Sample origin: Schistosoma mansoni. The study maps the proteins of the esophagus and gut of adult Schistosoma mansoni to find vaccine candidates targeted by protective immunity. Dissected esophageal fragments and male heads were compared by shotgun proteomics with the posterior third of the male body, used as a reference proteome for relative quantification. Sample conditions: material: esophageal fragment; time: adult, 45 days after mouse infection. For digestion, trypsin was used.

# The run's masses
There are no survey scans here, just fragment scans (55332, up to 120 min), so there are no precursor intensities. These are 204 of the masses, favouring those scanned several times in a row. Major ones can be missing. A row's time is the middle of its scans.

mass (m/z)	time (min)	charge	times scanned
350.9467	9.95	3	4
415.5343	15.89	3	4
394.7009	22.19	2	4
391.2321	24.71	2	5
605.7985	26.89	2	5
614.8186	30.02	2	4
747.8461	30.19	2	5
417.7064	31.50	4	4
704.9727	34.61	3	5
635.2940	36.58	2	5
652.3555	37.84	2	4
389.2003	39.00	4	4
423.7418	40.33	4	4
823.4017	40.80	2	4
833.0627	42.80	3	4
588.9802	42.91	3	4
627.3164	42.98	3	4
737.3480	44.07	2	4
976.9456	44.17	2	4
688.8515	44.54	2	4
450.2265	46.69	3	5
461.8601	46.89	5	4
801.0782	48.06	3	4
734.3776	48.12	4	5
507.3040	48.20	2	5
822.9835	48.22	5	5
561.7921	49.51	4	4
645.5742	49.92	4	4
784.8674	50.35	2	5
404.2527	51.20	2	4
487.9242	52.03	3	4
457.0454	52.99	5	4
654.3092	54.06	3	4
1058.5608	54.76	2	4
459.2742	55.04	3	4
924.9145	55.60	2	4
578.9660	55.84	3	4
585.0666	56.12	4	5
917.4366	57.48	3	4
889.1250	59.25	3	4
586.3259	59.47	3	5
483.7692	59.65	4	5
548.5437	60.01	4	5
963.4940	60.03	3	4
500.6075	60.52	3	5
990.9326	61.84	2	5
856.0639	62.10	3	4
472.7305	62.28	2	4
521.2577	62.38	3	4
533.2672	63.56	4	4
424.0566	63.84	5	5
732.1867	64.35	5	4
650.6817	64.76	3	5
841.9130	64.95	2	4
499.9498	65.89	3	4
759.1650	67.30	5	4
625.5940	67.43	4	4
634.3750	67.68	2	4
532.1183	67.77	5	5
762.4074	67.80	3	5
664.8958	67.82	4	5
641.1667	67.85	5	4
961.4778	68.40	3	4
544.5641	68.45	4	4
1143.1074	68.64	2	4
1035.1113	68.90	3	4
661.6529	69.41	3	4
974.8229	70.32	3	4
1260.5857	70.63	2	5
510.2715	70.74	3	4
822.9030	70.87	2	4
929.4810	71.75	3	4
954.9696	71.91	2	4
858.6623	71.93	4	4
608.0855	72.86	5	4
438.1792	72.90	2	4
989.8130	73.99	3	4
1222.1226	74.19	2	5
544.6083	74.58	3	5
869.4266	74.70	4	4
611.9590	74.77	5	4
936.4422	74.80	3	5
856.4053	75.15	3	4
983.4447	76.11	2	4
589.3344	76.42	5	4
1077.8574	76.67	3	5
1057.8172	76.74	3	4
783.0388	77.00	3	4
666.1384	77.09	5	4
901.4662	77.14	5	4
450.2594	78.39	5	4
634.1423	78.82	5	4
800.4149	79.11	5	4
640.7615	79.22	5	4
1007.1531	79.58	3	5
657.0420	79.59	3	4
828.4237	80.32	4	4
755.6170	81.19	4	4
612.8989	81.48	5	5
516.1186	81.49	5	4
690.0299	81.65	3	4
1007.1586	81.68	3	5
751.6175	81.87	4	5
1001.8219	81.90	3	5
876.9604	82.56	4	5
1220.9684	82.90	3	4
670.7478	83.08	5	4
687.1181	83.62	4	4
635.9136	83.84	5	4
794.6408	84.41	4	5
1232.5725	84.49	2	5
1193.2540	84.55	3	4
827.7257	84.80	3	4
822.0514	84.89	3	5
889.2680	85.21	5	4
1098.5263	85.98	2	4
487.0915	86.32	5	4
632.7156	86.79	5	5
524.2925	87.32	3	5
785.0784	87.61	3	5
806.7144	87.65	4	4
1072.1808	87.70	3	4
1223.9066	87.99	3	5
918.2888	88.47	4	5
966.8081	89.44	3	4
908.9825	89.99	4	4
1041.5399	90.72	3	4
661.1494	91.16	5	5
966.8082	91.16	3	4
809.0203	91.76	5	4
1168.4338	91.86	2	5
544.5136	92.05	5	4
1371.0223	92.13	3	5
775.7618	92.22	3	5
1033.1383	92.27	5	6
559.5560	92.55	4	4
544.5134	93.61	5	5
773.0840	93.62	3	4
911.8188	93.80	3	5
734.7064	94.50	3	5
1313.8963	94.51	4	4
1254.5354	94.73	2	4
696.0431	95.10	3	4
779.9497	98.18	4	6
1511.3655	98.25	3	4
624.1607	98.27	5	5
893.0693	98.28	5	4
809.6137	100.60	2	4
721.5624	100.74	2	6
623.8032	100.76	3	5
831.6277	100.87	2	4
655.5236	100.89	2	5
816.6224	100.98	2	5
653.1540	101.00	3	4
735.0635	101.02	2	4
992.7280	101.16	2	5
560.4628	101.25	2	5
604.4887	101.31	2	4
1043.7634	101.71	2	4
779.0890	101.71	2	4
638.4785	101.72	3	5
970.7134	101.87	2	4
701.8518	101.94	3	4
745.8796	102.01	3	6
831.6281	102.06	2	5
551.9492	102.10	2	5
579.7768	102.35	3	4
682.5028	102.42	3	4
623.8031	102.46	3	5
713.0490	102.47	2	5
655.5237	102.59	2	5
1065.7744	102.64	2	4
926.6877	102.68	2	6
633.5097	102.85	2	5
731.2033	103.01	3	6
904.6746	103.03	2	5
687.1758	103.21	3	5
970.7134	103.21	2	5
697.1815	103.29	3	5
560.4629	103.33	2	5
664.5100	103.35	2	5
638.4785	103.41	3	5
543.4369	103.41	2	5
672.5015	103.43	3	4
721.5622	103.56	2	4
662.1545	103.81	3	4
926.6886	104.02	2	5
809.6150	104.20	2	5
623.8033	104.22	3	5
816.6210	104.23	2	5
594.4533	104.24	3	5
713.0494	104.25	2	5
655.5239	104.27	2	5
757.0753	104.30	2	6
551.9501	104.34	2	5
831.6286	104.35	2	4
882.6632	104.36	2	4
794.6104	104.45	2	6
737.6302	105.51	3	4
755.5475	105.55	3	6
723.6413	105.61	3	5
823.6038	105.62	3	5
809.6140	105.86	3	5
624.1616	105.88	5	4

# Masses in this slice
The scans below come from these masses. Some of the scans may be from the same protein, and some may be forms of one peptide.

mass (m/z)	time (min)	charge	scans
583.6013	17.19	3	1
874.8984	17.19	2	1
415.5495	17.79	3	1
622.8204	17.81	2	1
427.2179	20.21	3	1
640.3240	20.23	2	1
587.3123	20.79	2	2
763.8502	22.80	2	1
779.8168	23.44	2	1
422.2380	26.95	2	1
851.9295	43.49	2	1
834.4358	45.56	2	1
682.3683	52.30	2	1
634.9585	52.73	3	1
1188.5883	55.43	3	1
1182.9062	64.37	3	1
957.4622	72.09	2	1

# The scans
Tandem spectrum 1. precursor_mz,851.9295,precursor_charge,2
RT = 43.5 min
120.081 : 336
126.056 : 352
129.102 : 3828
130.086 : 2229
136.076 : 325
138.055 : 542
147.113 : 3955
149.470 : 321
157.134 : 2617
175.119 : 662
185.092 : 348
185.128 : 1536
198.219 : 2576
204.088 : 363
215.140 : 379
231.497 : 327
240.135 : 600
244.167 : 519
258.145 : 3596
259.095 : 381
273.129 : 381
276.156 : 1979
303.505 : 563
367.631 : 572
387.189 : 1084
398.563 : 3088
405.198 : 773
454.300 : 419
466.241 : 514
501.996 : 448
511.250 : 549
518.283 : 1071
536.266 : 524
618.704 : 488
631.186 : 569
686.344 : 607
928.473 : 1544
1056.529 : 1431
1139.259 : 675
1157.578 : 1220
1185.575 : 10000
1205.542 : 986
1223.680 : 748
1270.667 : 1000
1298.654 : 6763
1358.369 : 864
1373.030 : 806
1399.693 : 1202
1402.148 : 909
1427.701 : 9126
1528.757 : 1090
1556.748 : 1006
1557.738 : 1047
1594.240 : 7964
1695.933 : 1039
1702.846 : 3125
ID: ALEESRIEQELEEK (99%)
Source protein: ANK_REP_REGION domain-containing protein (A0A3Q0KJ74)
Identified fragments: b10 1185.575, b12 1427.701, b11 1298.654, y1 147.113, y1-H2O 129.102, y2-H2O 258.145, precursor 1702.846, a2 157.134, y1-NH3 130.086, y2 276.156, b8 928.473, b2 185.128, b9 1056.529, a10 1157.578, a13 1528.757, y3-H2O 387.189, y4 518.283, b13 M+1 1557.738, b13 1556.748, a11 1270.667, y3 405.198, b6 686.344, internal EE 259.095

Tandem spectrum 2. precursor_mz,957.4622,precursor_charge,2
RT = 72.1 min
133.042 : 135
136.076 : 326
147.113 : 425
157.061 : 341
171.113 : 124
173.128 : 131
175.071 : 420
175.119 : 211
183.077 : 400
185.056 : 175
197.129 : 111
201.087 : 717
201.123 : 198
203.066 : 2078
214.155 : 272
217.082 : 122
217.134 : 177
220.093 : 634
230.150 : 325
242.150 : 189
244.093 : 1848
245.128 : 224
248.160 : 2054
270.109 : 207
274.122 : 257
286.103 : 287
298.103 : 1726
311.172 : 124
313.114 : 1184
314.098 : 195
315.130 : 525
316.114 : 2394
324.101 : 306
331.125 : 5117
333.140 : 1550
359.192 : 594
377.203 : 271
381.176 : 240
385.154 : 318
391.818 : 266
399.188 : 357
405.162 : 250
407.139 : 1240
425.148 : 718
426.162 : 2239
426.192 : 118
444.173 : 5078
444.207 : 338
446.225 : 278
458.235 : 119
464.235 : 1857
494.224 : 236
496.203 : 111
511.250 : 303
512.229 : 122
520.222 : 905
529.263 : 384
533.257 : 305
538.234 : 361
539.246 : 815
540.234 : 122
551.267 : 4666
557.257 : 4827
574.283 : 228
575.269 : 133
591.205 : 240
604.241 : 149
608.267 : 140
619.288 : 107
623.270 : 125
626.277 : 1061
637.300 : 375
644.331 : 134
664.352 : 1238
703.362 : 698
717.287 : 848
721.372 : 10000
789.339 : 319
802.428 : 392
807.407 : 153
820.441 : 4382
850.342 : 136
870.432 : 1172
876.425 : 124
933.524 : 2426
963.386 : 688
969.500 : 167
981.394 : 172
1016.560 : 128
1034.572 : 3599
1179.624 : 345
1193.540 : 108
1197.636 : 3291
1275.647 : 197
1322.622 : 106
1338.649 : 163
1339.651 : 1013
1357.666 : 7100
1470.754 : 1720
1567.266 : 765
ID: [Acetyl]-ASDQIC[Carbamidomethyl]YTLVGLSSETK (99%)
Source protein: Coatomer subunit beta (A0A3Q0KKR9)
Identified fragments: y7 721.372, y12 1357.666, internal SDQ 331.125, b4 444.173, b5 557.257, y5 551.267, y8 820.441, y10 1034.572, y11 1197.636, y9 933.524, b3 316.114, b4-H2O 426.162, internal SD 203.066, y2 248.160, y4 464.235, internal DQ 244.093, b3-H2O 298.103, y13 1470.754, internal C[Carbamidomethyl]YT-H2O 407.139, y6 664.352, internal SDQ-H2O 313.114, y12-H2O 1339.651, b6 717.287, b5-H2O 539.246, internal C[Carbamidomethyl]YT 425.148, b2 201.087, y7-H2O 703.362, b8-H2O 963.386, y3-H2O 359.192, y1 147.113, internal SS 175.071, b2-H2O 183.077, y8-H2O 802.428, a5 529.263, internal IC[Carbamidomethyl]YT 538.234, y11-H2O 1179.624, internal SS-H2O 157.061, internal SDQI 444.207, immonium Y 136.076, y2-H2O 230.150, internal C[Carbamidomethyl]Y 324.101, y5-H2O 533.257, y4-H2O 446.225, internal QI-CO 214.155, y3 377.203, internal IC[Carbamidomethyl] 274.122, internal SSET 405.162, internal LS 201.123, internal QI 242.150, internal SD-H2O 185.056, b8 981.394, immonium C(cam) 133.042, internal LS-CO 173.128, y10-H2O 1016.560, internal GL 171.113, b5-NH3 540.234, internal SE 217.082, b10 1193.540

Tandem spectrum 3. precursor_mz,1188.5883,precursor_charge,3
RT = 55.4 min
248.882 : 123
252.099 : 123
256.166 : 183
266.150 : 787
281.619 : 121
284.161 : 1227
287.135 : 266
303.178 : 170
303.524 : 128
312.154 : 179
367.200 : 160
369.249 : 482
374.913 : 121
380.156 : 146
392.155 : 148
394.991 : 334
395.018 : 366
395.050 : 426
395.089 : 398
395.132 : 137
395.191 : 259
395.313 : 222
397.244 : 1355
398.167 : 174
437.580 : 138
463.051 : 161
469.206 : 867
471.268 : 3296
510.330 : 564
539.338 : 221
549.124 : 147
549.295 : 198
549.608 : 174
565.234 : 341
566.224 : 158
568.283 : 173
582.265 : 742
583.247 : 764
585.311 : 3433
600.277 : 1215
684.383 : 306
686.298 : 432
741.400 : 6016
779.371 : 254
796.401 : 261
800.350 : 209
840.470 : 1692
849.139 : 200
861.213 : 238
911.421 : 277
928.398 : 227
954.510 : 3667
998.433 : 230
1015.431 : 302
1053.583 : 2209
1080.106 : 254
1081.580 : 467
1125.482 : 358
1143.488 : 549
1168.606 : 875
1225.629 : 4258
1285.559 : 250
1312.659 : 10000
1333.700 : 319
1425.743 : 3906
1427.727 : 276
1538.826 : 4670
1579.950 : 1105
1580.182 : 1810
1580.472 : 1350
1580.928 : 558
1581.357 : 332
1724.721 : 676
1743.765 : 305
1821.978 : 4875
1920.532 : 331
ID: QASQANPVDSSAENQSQPSVLISGDVNVGVNPAQR (99%)
Source protein: Coatomer subunit beta (A0A3Q0KKR9)
Identified fragments: y13 1312.659, y7 741.400, y18 1821.978, y15 1538.826, y12 1225.629, y14 1425.743, y9 954.510, y5 585.311, y4 471.268, y10 1053.583, y8 840.470, internal PSVL 397.244, internal PSV 284.161, b6 600.277, y11 1168.606, b5-NH3 469.206, internal PSV-H2O 266.150, b6-NH3 583.247, b6-H2O 582.265, internal PSVLI 510.330, y6 684.383, b9 911.421, b3 287.135, b8 796.401, b8-NH3 779.371, b13 1285.559, internal VGV 256.166, internal PVD 312.154, b4-NH3 398.167, y5-NH3 568.283, y2 303.178

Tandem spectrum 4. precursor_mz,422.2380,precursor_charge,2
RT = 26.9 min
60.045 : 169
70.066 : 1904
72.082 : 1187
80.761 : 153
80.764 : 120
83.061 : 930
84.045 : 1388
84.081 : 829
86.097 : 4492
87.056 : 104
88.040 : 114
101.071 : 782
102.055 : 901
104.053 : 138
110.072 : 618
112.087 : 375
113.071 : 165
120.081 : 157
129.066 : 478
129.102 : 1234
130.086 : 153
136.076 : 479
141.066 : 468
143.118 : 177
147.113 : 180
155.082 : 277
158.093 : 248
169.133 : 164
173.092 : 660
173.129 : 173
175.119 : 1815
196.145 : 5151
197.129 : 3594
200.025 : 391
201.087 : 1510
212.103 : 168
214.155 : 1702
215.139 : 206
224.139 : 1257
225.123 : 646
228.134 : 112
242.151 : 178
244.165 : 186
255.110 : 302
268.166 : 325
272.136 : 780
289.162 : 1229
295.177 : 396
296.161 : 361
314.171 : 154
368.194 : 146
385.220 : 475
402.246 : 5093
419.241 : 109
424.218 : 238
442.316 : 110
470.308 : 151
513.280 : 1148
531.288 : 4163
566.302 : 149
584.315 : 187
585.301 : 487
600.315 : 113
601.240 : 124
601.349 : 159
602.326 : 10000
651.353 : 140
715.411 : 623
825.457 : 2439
ID: QLAELNR (99%)
Source protein: Coatomer subunit beta (A0A3Q0KKR9)
Identified fragments: y5 602.326, y3 402.246, immonium L/I 86.097, y4 531.288, y1 175.119, a2 214.155, internal AE 201.087, immonium E-H2O 84.045, b2-H2O 224.139, y2 289.162, y4-H2O 513.280, immonium E 102.055, a1 101.071, y2-NH3 272.136, internal AE-CO 173.092, b2-NH3 225.123, y6 715.411, y5-NH3 585.301, y3-NH3 385.220, b3-H2O 295.177, immonium R-NH3 112.087, b3-NH3 296.161, y1-NH3 158.093, b4-H2O 424.218, y5-H2O 584.315, b2 242.151, internal LAE 314.171, b6-H2O 651.353, internal LN 228.134, immonium N 87.056

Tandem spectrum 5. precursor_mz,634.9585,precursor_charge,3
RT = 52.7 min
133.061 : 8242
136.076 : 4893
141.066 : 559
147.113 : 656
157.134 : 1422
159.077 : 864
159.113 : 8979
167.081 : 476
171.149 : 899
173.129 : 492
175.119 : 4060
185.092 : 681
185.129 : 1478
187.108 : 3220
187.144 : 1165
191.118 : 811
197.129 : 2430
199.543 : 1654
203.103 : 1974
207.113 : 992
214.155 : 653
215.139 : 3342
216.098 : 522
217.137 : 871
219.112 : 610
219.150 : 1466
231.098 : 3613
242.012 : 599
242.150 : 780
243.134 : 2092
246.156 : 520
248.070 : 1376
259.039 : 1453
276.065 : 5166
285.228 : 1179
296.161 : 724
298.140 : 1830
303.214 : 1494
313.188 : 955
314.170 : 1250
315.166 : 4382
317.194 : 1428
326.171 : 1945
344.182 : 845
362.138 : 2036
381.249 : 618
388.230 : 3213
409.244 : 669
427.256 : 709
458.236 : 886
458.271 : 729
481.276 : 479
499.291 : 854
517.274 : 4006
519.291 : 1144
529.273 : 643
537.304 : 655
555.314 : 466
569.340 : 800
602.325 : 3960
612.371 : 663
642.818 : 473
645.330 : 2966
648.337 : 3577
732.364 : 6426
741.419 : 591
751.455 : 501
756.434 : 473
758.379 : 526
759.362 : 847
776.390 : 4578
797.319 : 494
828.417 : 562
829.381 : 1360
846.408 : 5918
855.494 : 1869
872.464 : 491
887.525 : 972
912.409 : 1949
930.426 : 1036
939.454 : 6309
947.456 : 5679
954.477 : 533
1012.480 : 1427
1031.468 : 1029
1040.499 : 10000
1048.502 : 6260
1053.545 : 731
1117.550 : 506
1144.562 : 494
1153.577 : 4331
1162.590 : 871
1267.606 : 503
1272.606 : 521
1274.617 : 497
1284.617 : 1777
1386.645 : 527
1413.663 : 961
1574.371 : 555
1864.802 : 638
ID: DC[Carbamidomethyl]LTEMLTYQESERK (99%)
Source protein: Coatomer subunit beta (A0A3Q0KKR9)
Identified fragments: y8 1040.499, y7 939.454, b2 276.065, immonium Y 136.076, y6 776.390, y9 1153.577, y5 648.337, internal TEM 362.138, internal LTE-H2O 326.171, y10 1284.617, y2 303.214, a2 248.070, y4 519.291, y11 1413.663, y6-NH3 759.362, internal LTE 344.182, y1 147.113, y6-H2O 758.379, y10-NH3 1267.606, y10^2 642.818
Likely also present: SVQLAIEITTNSQEAAAR, charge 3, m/z 634.67; its peaks: y1 175.119, b2 187.108, y2 246.156, b3 315.166, y3 317.194, y4 388.230, b5 499.291, y5 517.274, b6 612.371, y6 645.330, y7 732.364, b7 741.419, y8 846.408, y9 947.456, y10 1048.502

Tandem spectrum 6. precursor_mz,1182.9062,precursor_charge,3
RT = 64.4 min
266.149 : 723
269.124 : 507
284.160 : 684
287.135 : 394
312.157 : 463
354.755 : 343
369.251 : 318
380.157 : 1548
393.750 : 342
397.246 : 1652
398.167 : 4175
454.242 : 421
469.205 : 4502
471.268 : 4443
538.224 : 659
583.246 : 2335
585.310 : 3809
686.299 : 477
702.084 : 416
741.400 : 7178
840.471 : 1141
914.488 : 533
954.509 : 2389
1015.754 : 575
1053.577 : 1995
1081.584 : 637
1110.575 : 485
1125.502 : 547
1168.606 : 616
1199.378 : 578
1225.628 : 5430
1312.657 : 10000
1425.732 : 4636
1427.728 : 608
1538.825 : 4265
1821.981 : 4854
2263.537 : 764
Against scan 3, the neutral mass is about 17.05 Da lighter. Shared peaks include scan 3's y9, y10, y11, y12, y13, y14, y15 and y18.
ID: [Gln->pyro-Glu]-QASQANPVDSSAENQSQPSVLISGDVNVGVNPAQR (90%)
Source protein: Coatomer subunit beta (A0A3Q0KKR9)
Identified fragments: y13 1312.657, y7 741.400, y12 1225.628, y18 1821.981, y14 1425.732, b5 469.205, y4 471.268, y15 1538.825, b4 398.167, y5 585.310, y9 954.509, b6 583.246, y10 1053.577, internal PSVL 397.246, b4-H2O 380.157, y8 840.471, internal PSV-H2O 266.149, internal PSV 284.160, y11 1168.606, internal ASQ-H2O 269.124, internal PVD 312.157, y4-NH3 454.242, internal ASQ 287.135

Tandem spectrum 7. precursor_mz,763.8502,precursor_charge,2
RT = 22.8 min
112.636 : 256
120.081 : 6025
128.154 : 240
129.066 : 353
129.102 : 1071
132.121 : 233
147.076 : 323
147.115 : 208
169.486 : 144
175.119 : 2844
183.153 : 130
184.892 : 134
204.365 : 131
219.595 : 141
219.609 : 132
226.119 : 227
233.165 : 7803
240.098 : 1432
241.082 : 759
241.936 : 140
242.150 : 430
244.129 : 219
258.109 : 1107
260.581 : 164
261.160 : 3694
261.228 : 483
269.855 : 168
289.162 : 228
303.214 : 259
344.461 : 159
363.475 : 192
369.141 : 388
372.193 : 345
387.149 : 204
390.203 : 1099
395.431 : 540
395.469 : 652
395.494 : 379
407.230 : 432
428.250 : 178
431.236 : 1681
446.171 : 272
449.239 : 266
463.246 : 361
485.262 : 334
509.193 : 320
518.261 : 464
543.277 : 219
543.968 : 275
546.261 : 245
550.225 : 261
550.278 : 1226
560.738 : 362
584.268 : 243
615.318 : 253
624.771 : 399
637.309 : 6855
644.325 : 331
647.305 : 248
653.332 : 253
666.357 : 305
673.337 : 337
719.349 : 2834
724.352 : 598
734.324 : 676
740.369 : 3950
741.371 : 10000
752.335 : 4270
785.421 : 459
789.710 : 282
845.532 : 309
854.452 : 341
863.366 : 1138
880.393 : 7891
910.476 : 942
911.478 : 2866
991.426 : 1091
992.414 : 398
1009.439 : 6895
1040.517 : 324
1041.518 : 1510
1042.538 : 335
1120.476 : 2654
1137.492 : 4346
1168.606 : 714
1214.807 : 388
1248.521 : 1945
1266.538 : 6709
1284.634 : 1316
ID: FLEQEQDSSC[Carbamidomethyl]KR (99%)
Source protein: Coatomer subunit beta (A0A3Q0KKR9)
Identified fragments: y7 880.393, a2 233.165, y8 1009.439, y5 637.309, y10 1266.538, immonium F 120.081, y9 1137.492, y6 752.335, b2 261.160, y1 175.119, y9-NH3 1120.476, y10-H2O 1248.521, internal EQ-H2O 240.098, y4 550.278, y7-NH3 863.366, internal EQ 258.109, b3 390.203, y8-H2O 991.426, y6-H2O 734.324, b4 518.261, y10-H2O^2 624.771, y8-NH3 992.414, internal EQE-H2O 369.141, y9-NH3^2 560.738, y3 463.246, b3-H2O 372.193, y2 303.214, b5 647.305, internal EQE 387.149

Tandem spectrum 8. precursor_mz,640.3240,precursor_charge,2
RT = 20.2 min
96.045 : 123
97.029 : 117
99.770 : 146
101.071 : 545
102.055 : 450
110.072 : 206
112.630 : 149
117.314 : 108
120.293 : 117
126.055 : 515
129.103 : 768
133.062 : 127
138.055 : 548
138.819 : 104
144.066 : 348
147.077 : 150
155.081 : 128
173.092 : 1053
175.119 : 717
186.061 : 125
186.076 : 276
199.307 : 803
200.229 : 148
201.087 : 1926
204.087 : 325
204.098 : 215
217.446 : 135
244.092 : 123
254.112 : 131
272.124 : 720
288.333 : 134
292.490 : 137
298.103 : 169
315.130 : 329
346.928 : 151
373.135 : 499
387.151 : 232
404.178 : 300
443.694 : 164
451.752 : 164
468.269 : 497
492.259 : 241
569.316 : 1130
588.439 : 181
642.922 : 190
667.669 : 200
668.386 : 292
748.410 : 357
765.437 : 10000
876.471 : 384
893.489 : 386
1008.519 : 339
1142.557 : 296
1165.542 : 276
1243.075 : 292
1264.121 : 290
ID: AEADQPVTGHVR (99%)
Source protein: Coatomer subunit beta (A0A3Q0KKR9)
Identified fragments: y7 765.437, b2 201.087, y5 569.316, a2 173.092, b3 272.124, y1 175.119, immonium Q 101.071, y4 468.269, immonium E 102.055, y8 893.489, y8-NH3 876.471, y7-NH3 748.410, y9 1008.519, internal ADQ 315.130, y6 668.386, internal PVTGH 492.259, b4 387.151, immonium H 110.072, b3-H2O 254.112, internal DQ 244.092

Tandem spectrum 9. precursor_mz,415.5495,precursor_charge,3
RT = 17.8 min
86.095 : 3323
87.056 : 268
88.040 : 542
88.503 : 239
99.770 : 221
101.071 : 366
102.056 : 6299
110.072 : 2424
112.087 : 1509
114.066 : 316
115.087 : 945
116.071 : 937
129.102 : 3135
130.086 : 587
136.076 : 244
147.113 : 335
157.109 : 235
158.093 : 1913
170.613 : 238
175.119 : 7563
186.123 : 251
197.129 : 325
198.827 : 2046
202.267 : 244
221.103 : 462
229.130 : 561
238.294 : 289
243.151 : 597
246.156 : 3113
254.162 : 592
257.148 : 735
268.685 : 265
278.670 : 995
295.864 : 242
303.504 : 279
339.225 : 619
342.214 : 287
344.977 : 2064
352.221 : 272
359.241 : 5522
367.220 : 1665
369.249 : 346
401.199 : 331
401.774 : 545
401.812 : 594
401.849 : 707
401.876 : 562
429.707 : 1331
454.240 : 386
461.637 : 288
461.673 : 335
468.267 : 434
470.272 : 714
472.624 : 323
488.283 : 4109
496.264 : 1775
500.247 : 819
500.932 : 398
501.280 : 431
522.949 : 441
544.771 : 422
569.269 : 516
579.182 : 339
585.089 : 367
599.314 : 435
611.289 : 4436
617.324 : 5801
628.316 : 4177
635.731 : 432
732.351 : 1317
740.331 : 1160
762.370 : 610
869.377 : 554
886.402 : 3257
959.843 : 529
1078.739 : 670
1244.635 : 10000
ID: RRAEDEELAR (99%)
Source protein: ANK_REP_REGION domain-containing protein (A0A3Q0KJ74)
Identified fragments: precursor 1244.635, y1 175.119, immonium E 102.056, y5 617.324, y3 359.241, b5-NH3 611.289, b5 628.316, y4 488.283, immonium L/I 86.095, b7 886.402, y2 246.156, y1-NH3 158.093, b4-NH3 496.264, b3-NH3 367.220, immonium R-NH3 112.087, y6 732.351, b6-NH3 740.331, b8^2 500.247, b4^2 257.148, y4-H2O 470.272, y2-NH3 229.130, b7-NH3 869.377, immonium D 88.040, y5-H2O 599.314, y9^2 544.771, y3-NH3 342.214, b2^2 157.109

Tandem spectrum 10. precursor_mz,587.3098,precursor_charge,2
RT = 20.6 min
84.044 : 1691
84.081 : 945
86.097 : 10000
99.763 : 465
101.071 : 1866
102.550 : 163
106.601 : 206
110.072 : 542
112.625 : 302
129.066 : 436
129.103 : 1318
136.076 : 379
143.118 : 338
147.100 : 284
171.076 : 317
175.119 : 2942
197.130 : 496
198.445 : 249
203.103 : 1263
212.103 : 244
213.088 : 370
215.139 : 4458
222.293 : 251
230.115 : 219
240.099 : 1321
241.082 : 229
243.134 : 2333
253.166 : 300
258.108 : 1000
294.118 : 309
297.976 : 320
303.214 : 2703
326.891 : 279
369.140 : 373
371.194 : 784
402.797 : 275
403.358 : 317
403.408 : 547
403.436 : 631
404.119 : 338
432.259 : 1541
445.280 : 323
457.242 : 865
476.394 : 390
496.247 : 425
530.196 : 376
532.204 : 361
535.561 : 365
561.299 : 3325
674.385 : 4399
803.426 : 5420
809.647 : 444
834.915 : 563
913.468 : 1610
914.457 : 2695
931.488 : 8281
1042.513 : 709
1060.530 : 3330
ID: IEQELEEKR (99%)
Source protein: ANK_REP_REGION domain-containing protein (A0A3Q0KJ74)
Identified fragments: immonium L/I 86.097, y7 931.488, y6 803.426, a2 215.139, y5 674.385, y8 1060.530, y4 561.299, y1 175.119, y2 303.214, y7-NH3 914.457, b2 243.134, immonium Q 101.071, immonium E-H2O 84.044, y7-H2O 913.468, y3 432.259, internal EQ-H2O 240.099, internal EQ 258.108, immonium K-NH3 84.081, y7-H2O^2 457.242, b3 371.194, y8-H2O 1042.513, internal EQ-CO 230.115

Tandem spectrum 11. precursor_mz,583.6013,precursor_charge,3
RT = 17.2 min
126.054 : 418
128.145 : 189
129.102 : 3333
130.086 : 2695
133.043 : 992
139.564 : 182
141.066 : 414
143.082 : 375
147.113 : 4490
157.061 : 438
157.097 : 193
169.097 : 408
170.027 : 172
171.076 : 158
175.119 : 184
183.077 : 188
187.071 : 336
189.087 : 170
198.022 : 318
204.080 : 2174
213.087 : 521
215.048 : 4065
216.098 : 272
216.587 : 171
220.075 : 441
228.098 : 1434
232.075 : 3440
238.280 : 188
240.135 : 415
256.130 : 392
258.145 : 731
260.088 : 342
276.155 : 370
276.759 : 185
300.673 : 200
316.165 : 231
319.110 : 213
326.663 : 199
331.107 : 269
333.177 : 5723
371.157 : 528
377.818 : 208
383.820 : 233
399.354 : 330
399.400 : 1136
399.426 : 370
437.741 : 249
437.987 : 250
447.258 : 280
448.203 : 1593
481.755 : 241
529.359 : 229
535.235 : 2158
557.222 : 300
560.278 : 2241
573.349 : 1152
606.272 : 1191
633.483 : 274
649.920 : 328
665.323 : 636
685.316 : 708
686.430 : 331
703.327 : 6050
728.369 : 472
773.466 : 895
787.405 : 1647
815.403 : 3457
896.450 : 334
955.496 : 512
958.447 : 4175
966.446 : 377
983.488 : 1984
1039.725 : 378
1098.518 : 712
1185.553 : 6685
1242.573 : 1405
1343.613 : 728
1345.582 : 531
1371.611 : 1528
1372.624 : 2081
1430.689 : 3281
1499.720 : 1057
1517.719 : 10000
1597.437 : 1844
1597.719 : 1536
ID: AC[Carbamidomethyl]STNTRPSAPASDGEK (99%)
Source protein: Coatomer subunit beta (A0A3Q0KKR9)
Identified fragments: y15 1517.719, y7 703.327, y3 333.177, y1 147.113, y10 958.447, b2 232.075, y1-H2O 129.102, y14 1430.689, y1-NH3 130.086, a2 204.080, y5 535.235, y4 448.203, y6 606.272, y15-H2O 1499.720, immonium C(cam) 133.043, y2-H2O 258.145, y7-H2O 685.316, y13^2 665.323, internal PASD 371.157, internal APA 240.135, internal AP 169.097, internal PSA 256.130, y2 276.155, internal SDG 260.088, internal GE 187.071, internal PASDGE 557.222, internal TN 216.098, b3 319.110, internal ST 189.087, internal ST-H2O 171.076

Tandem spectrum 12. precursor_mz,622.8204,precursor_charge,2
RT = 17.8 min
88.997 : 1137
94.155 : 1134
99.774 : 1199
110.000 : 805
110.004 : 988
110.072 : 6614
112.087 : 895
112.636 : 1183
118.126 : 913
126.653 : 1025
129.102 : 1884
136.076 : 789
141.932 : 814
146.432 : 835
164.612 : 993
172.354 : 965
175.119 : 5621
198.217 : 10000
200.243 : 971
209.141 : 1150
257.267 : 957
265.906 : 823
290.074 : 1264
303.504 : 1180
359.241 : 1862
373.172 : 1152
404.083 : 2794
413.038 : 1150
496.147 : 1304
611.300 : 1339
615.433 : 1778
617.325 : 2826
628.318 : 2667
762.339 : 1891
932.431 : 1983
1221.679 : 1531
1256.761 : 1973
Same neutral mass as scan 9, at another charge and at about the same time. The peaks in common include that scan's b5, y1, y3 and y5.
ID: RRAEDEELAR (90%)
Source protein: ANK_REP_REGION domain-containing protein (A0A3Q0KJ74)
Identified fragments: y1 175.119, y5 617.325, b5 628.318, y8 932.431, y3 359.241, immonium R-NH3 112.087

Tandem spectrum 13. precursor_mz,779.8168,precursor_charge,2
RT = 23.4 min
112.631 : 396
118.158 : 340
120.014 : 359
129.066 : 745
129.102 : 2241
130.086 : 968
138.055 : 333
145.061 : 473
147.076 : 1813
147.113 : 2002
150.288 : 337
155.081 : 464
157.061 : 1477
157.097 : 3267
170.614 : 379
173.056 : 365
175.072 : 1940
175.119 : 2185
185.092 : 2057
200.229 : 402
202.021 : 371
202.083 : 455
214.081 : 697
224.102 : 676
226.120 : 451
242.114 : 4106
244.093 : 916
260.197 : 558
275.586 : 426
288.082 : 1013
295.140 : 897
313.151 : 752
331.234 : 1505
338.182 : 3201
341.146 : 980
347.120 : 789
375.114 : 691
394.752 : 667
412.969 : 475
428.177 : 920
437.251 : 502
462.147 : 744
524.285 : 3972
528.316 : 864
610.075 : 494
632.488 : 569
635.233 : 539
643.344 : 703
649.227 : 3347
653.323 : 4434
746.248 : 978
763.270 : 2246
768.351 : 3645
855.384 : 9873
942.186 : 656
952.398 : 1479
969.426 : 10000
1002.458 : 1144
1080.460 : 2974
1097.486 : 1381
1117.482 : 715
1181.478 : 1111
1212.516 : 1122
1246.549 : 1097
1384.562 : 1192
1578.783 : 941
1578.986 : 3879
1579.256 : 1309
ID: SSGDDQNSDESVYR (99%)
Source protein: Coatomer subunit beta (A0A3Q0KKR9)
Identified fragments: y8 969.426, y7 855.384, y5 653.323, y4 524.285, y6 768.351, y2 338.182, y9-NH3 1080.460, y1 175.119, b2 175.072, a2 147.076, y8-NH3 952.398, b2-H2O 157.061, y9 1097.486, y12 1384.562, y10 1212.516, internal GDD 288.082, internal DQ 244.093, b4 347.120, b5 462.147, b3-H2O 214.081, internal SGDD 375.114, y3 437.251, internal SG 145.061, internal NS 202.083, internal GD 173.056

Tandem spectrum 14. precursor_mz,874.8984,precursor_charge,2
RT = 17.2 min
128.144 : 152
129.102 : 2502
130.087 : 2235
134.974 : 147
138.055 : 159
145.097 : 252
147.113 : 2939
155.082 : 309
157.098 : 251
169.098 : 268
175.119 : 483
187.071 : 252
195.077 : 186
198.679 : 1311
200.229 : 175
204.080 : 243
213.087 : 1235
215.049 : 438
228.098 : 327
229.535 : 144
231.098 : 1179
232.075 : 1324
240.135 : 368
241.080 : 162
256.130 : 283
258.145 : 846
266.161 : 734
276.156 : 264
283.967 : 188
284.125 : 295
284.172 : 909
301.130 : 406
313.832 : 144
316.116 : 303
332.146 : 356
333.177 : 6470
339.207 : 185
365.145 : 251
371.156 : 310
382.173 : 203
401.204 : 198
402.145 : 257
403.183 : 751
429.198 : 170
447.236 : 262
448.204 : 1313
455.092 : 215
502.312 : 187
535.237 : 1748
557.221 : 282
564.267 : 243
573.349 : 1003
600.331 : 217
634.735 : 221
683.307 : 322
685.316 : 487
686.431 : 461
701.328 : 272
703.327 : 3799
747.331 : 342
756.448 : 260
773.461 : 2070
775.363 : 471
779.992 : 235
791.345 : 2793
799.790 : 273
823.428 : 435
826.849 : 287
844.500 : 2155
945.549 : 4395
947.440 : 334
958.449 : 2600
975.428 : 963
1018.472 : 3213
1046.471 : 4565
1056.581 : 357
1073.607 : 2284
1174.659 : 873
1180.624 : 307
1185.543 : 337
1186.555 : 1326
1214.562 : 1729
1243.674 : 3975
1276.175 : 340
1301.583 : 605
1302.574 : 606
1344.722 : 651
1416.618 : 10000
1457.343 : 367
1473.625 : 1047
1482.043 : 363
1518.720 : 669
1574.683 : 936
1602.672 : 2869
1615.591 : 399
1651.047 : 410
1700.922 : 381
The same neutral mass as scan 11, in a different charge state and at about the same time. The peaks in common include that scan's b2, y1, y2, y3, y4, y5, y7 and y10.
ID: AC[Carbamidomethyl]STNTRPSAPASDGEK (99%)
Source protein: Coatomer subunit beta (A0A3Q0KKR9)
Identified fragments: b14 1416.618, y3 333.177, b10 1046.471, y7 703.327, a10 1018.472, y1 147.113, b16 1602.672, b7 791.345, y10 958.449, y1-H2O 129.102, y1-NH3 130.087, y5 535.237, b12 1214.562, b2 232.075, y4 448.204, b9 975.428, a16 1574.683, y2-H2O 258.145, b13 1301.583, y7-H2O 685.316, internal APA 240.135, a9 947.440, internal PASD 371.156, internal PSA 256.130, internal PASDGE 557.221, internal AP 169.098, y2 276.156, b4-H2O 402.145, internal GE 187.071, a2 204.080

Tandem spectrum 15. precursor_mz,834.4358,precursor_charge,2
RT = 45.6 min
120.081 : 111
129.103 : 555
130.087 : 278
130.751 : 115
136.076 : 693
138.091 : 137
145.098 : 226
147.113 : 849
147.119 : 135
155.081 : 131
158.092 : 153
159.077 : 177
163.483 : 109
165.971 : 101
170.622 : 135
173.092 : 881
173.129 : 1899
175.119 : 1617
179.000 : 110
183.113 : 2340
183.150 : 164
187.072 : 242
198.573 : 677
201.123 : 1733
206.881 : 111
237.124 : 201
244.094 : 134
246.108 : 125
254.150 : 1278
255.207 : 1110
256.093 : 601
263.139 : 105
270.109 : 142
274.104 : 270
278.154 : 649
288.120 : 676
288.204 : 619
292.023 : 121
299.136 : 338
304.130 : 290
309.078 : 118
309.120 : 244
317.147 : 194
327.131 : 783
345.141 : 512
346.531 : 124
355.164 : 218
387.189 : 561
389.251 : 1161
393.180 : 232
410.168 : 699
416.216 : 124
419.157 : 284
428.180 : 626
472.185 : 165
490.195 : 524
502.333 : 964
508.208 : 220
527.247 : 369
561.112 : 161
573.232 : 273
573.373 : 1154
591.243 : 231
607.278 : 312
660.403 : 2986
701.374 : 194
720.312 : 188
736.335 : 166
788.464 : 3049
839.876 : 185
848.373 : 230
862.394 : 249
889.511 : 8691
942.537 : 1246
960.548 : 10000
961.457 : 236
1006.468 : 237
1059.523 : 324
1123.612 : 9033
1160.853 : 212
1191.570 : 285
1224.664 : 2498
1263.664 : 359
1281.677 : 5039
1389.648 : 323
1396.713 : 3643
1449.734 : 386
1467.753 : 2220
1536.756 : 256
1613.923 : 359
ID: VTADGTYATQSALTLR (99%)
Source protein: Coatomer subunit beta (A0A3Q0KKR9)
Identified fragments: y9 960.548, y10 1123.612, y8 889.511, y12 1281.677, y13 1396.713, y7 788.464, y6 660.403, y11 1224.664, b2-H2O 183.113, y14 1467.753, a2 173.129, b2 201.123, y1 175.119, b3-H2O 254.150, y9-H2O 942.537, y3 389.251, y5 573.373, y4 502.333, internal TA 173.092, immonium Y 136.076, internal TAD 288.120, y2 288.204, internal DGT-H2O 256.093, b4 387.189, internal TADG 345.141, y14-H2O 1449.734, b6-H2O 527.247, y12-H2O 1263.664, internal TQS-H2O 299.136, internal DGT 274.104, b9-H2O 862.394, internal AD 187.072, internal GTYA 393.180, internal TA-CO 145.098, internal TQS 317.147, internal GT 159.077, y1-NH3 158.092, internal TAD-H2O 270.109, internal ADG 244.094, internal TA-H2O 155.081

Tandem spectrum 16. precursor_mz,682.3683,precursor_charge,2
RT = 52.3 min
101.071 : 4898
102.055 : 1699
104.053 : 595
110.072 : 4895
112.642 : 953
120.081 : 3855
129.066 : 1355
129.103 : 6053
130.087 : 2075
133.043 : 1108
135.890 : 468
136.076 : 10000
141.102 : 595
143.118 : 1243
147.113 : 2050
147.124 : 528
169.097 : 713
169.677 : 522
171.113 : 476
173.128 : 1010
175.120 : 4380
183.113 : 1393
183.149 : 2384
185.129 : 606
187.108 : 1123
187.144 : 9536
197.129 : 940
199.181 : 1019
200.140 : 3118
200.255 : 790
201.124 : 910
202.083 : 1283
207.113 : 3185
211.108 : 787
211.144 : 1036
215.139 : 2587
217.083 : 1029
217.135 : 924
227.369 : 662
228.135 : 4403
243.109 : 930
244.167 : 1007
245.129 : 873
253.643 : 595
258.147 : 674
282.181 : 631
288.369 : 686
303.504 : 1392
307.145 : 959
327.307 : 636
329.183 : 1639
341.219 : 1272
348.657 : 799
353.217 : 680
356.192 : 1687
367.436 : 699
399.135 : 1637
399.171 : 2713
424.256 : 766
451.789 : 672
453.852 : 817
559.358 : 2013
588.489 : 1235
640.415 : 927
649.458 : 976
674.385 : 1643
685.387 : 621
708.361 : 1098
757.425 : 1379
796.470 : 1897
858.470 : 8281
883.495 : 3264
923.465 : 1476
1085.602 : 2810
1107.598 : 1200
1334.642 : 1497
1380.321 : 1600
ID: TLNLTM[Oxidation]DLVTAR (65%)
Source protein: Coatomer subunit beta (A0A3Q0KKR9), if the peptide is right
Identified fragments: a2 187.144, y8-CH4SO 858.470, y1 175.120, y10-CH4SO 1085.602, b2 215.139, y5 559.358, y6 674.385, b3 329.183, y7-CH4SO 757.425, b2-H2O 197.129, b4-H2O 424.256, immonium M 104.053

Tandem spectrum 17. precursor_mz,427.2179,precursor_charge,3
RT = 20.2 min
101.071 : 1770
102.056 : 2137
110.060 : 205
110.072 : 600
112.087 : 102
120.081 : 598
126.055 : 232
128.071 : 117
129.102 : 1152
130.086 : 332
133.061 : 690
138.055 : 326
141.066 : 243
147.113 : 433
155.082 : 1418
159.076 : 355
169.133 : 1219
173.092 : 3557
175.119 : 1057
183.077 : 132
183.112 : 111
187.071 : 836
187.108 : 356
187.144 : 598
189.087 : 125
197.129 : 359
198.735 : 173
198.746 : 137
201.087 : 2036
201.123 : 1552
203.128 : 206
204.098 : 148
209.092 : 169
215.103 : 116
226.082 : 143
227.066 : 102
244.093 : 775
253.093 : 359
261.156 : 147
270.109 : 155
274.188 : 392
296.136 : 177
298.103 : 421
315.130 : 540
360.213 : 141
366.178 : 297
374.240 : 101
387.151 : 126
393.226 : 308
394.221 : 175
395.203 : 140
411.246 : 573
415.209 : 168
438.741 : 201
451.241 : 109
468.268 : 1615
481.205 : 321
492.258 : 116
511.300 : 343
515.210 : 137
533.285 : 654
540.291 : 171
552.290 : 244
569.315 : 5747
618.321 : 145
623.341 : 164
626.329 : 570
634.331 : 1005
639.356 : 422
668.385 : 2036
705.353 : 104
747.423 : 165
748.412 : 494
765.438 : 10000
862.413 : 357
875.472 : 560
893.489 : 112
Same neutral mass as scan 8, in a different charge state and at about the same time. Recurring here: that scan's b2, b4, y1, y4, y5, y6, y7 and y8.
ID: AEADQPVTGHVR (99%)
Source protein: Coatomer subunit beta (A0A3Q0KKR9)
Identified fragments: y7 765.438, y5 569.315, a2 173.092, immonium E 102.056, b2 201.087, y6 668.385, immonium Q 101.071, y4 468.268, internal VT 201.123, internal PV-CO 169.133, y1 175.119, internal AD 187.071, internal DQ 244.093, immonium H 110.072, y3 411.246, internal ADQ 315.130, y7-NH3 748.412, y2 274.188, internal PV 197.129, internal TG 159.076, y5-NH3 552.290, internal TG-H2O 141.066, y8-NH3^2 438.741, internal TGH 296.136, y3-NH3 394.221, y7-H2O 747.423, internal VTGH 395.203, b5 515.210, b2-H2O 183.077, b4 387.151, internal PVTGH 492.258, y8 893.489, internal VT-H2O 183.112, y4-NH3 451.241, immonium R-NH3 112.087
Likely also present: DIDHLNK, charge 2, m/z 427.72; its peaks: y1 147.113, y2 261.156, y3 374.240, b4 481.205, y4 511.300, y5 626.329

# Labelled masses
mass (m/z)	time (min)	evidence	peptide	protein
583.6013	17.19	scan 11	AC[Carbamidomethyl]STNTRPSAPASDGEK	Coatomer subunit beta (A0A3Q0KKR9)
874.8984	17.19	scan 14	AC[Carbamidomethyl]STNTRPSAPASDGEK	Coatomer subunit beta (A0A3Q0KKR9)
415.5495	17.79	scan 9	RRAEDEELAR	ANK_REP_REGION domain-containing protein (A0A3Q0KJ74)
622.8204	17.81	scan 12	RRAEDEELAR	ANK_REP_REGION domain-containing protein (A0A3Q0KJ74)
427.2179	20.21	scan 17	AEADQPVTGHVR	Coatomer subunit beta (A0A3Q0KKR9)
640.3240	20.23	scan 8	AEADQPVTGHVR	Coatomer subunit beta (A0A3Q0KKR9)
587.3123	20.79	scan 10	IEQELEEKR	ANK_REP_REGION domain-containing protein (A0A3Q0KJ74)
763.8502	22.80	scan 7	FLEQEQDSSC[Carbamidomethyl]KR	Coatomer subunit beta (A0A3Q0KKR9)
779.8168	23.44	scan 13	SSGDDQNSDESVYR	Coatomer subunit beta (A0A3Q0KKR9)
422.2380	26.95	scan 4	QLAELNR	Coatomer subunit beta (A0A3Q0KKR9)
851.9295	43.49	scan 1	ALEESRIEQELEEK	ANK_REP_REGION domain-containing protein (A0A3Q0KJ74)
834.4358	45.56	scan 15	VTADGTYATQSALTLR	Coatomer subunit beta (A0A3Q0KKR9)
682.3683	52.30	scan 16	TLNLTM[Oxidation]DLVTAR (uncertain)	Coatomer subunit beta (A0A3Q0KKR9), if the peptide is right
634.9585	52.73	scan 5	DC[Carbamidomethyl]LTEMLTYQESERK	Coatomer subunit beta (A0A3Q0KKR9)
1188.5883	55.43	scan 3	QASQANPVDSSAENQSQPSVLISGDVNVGVNPAQR	Coatomer subunit beta (A0A3Q0KKR9)
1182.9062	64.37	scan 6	[Gln->pyro-Glu]-QASQANPVDSSAENQSQPSVLISGDVNVGVNPAQR	Coatomer subunit beta (A0A3Q0KKR9)
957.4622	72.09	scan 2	[Acetyl]-ASDQIC[Carbamidomethyl]YTLVGLSSETK	Coatomer subunit beta (A0A3Q0KKR9)

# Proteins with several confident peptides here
- Scans 1, 9, 10 and 12: 3 peptides of ANK_REP_REGION domain-containing protein (A0A3Q0KJ74). These scans cover residues 652-676 of its 685 residues.
- Scans 2, 3, 4, 5, 6, 7, 8, 11, 13, 14, 15 and 17: 9 peptides of Coatomer subunit beta (A0A3Q0KKR9). These scans cover residues 2-18, 179-190, 364-394, 513-563, 689-703, 719-725 and 974-985 of its 1048 residues. Scan 16 may belong here too.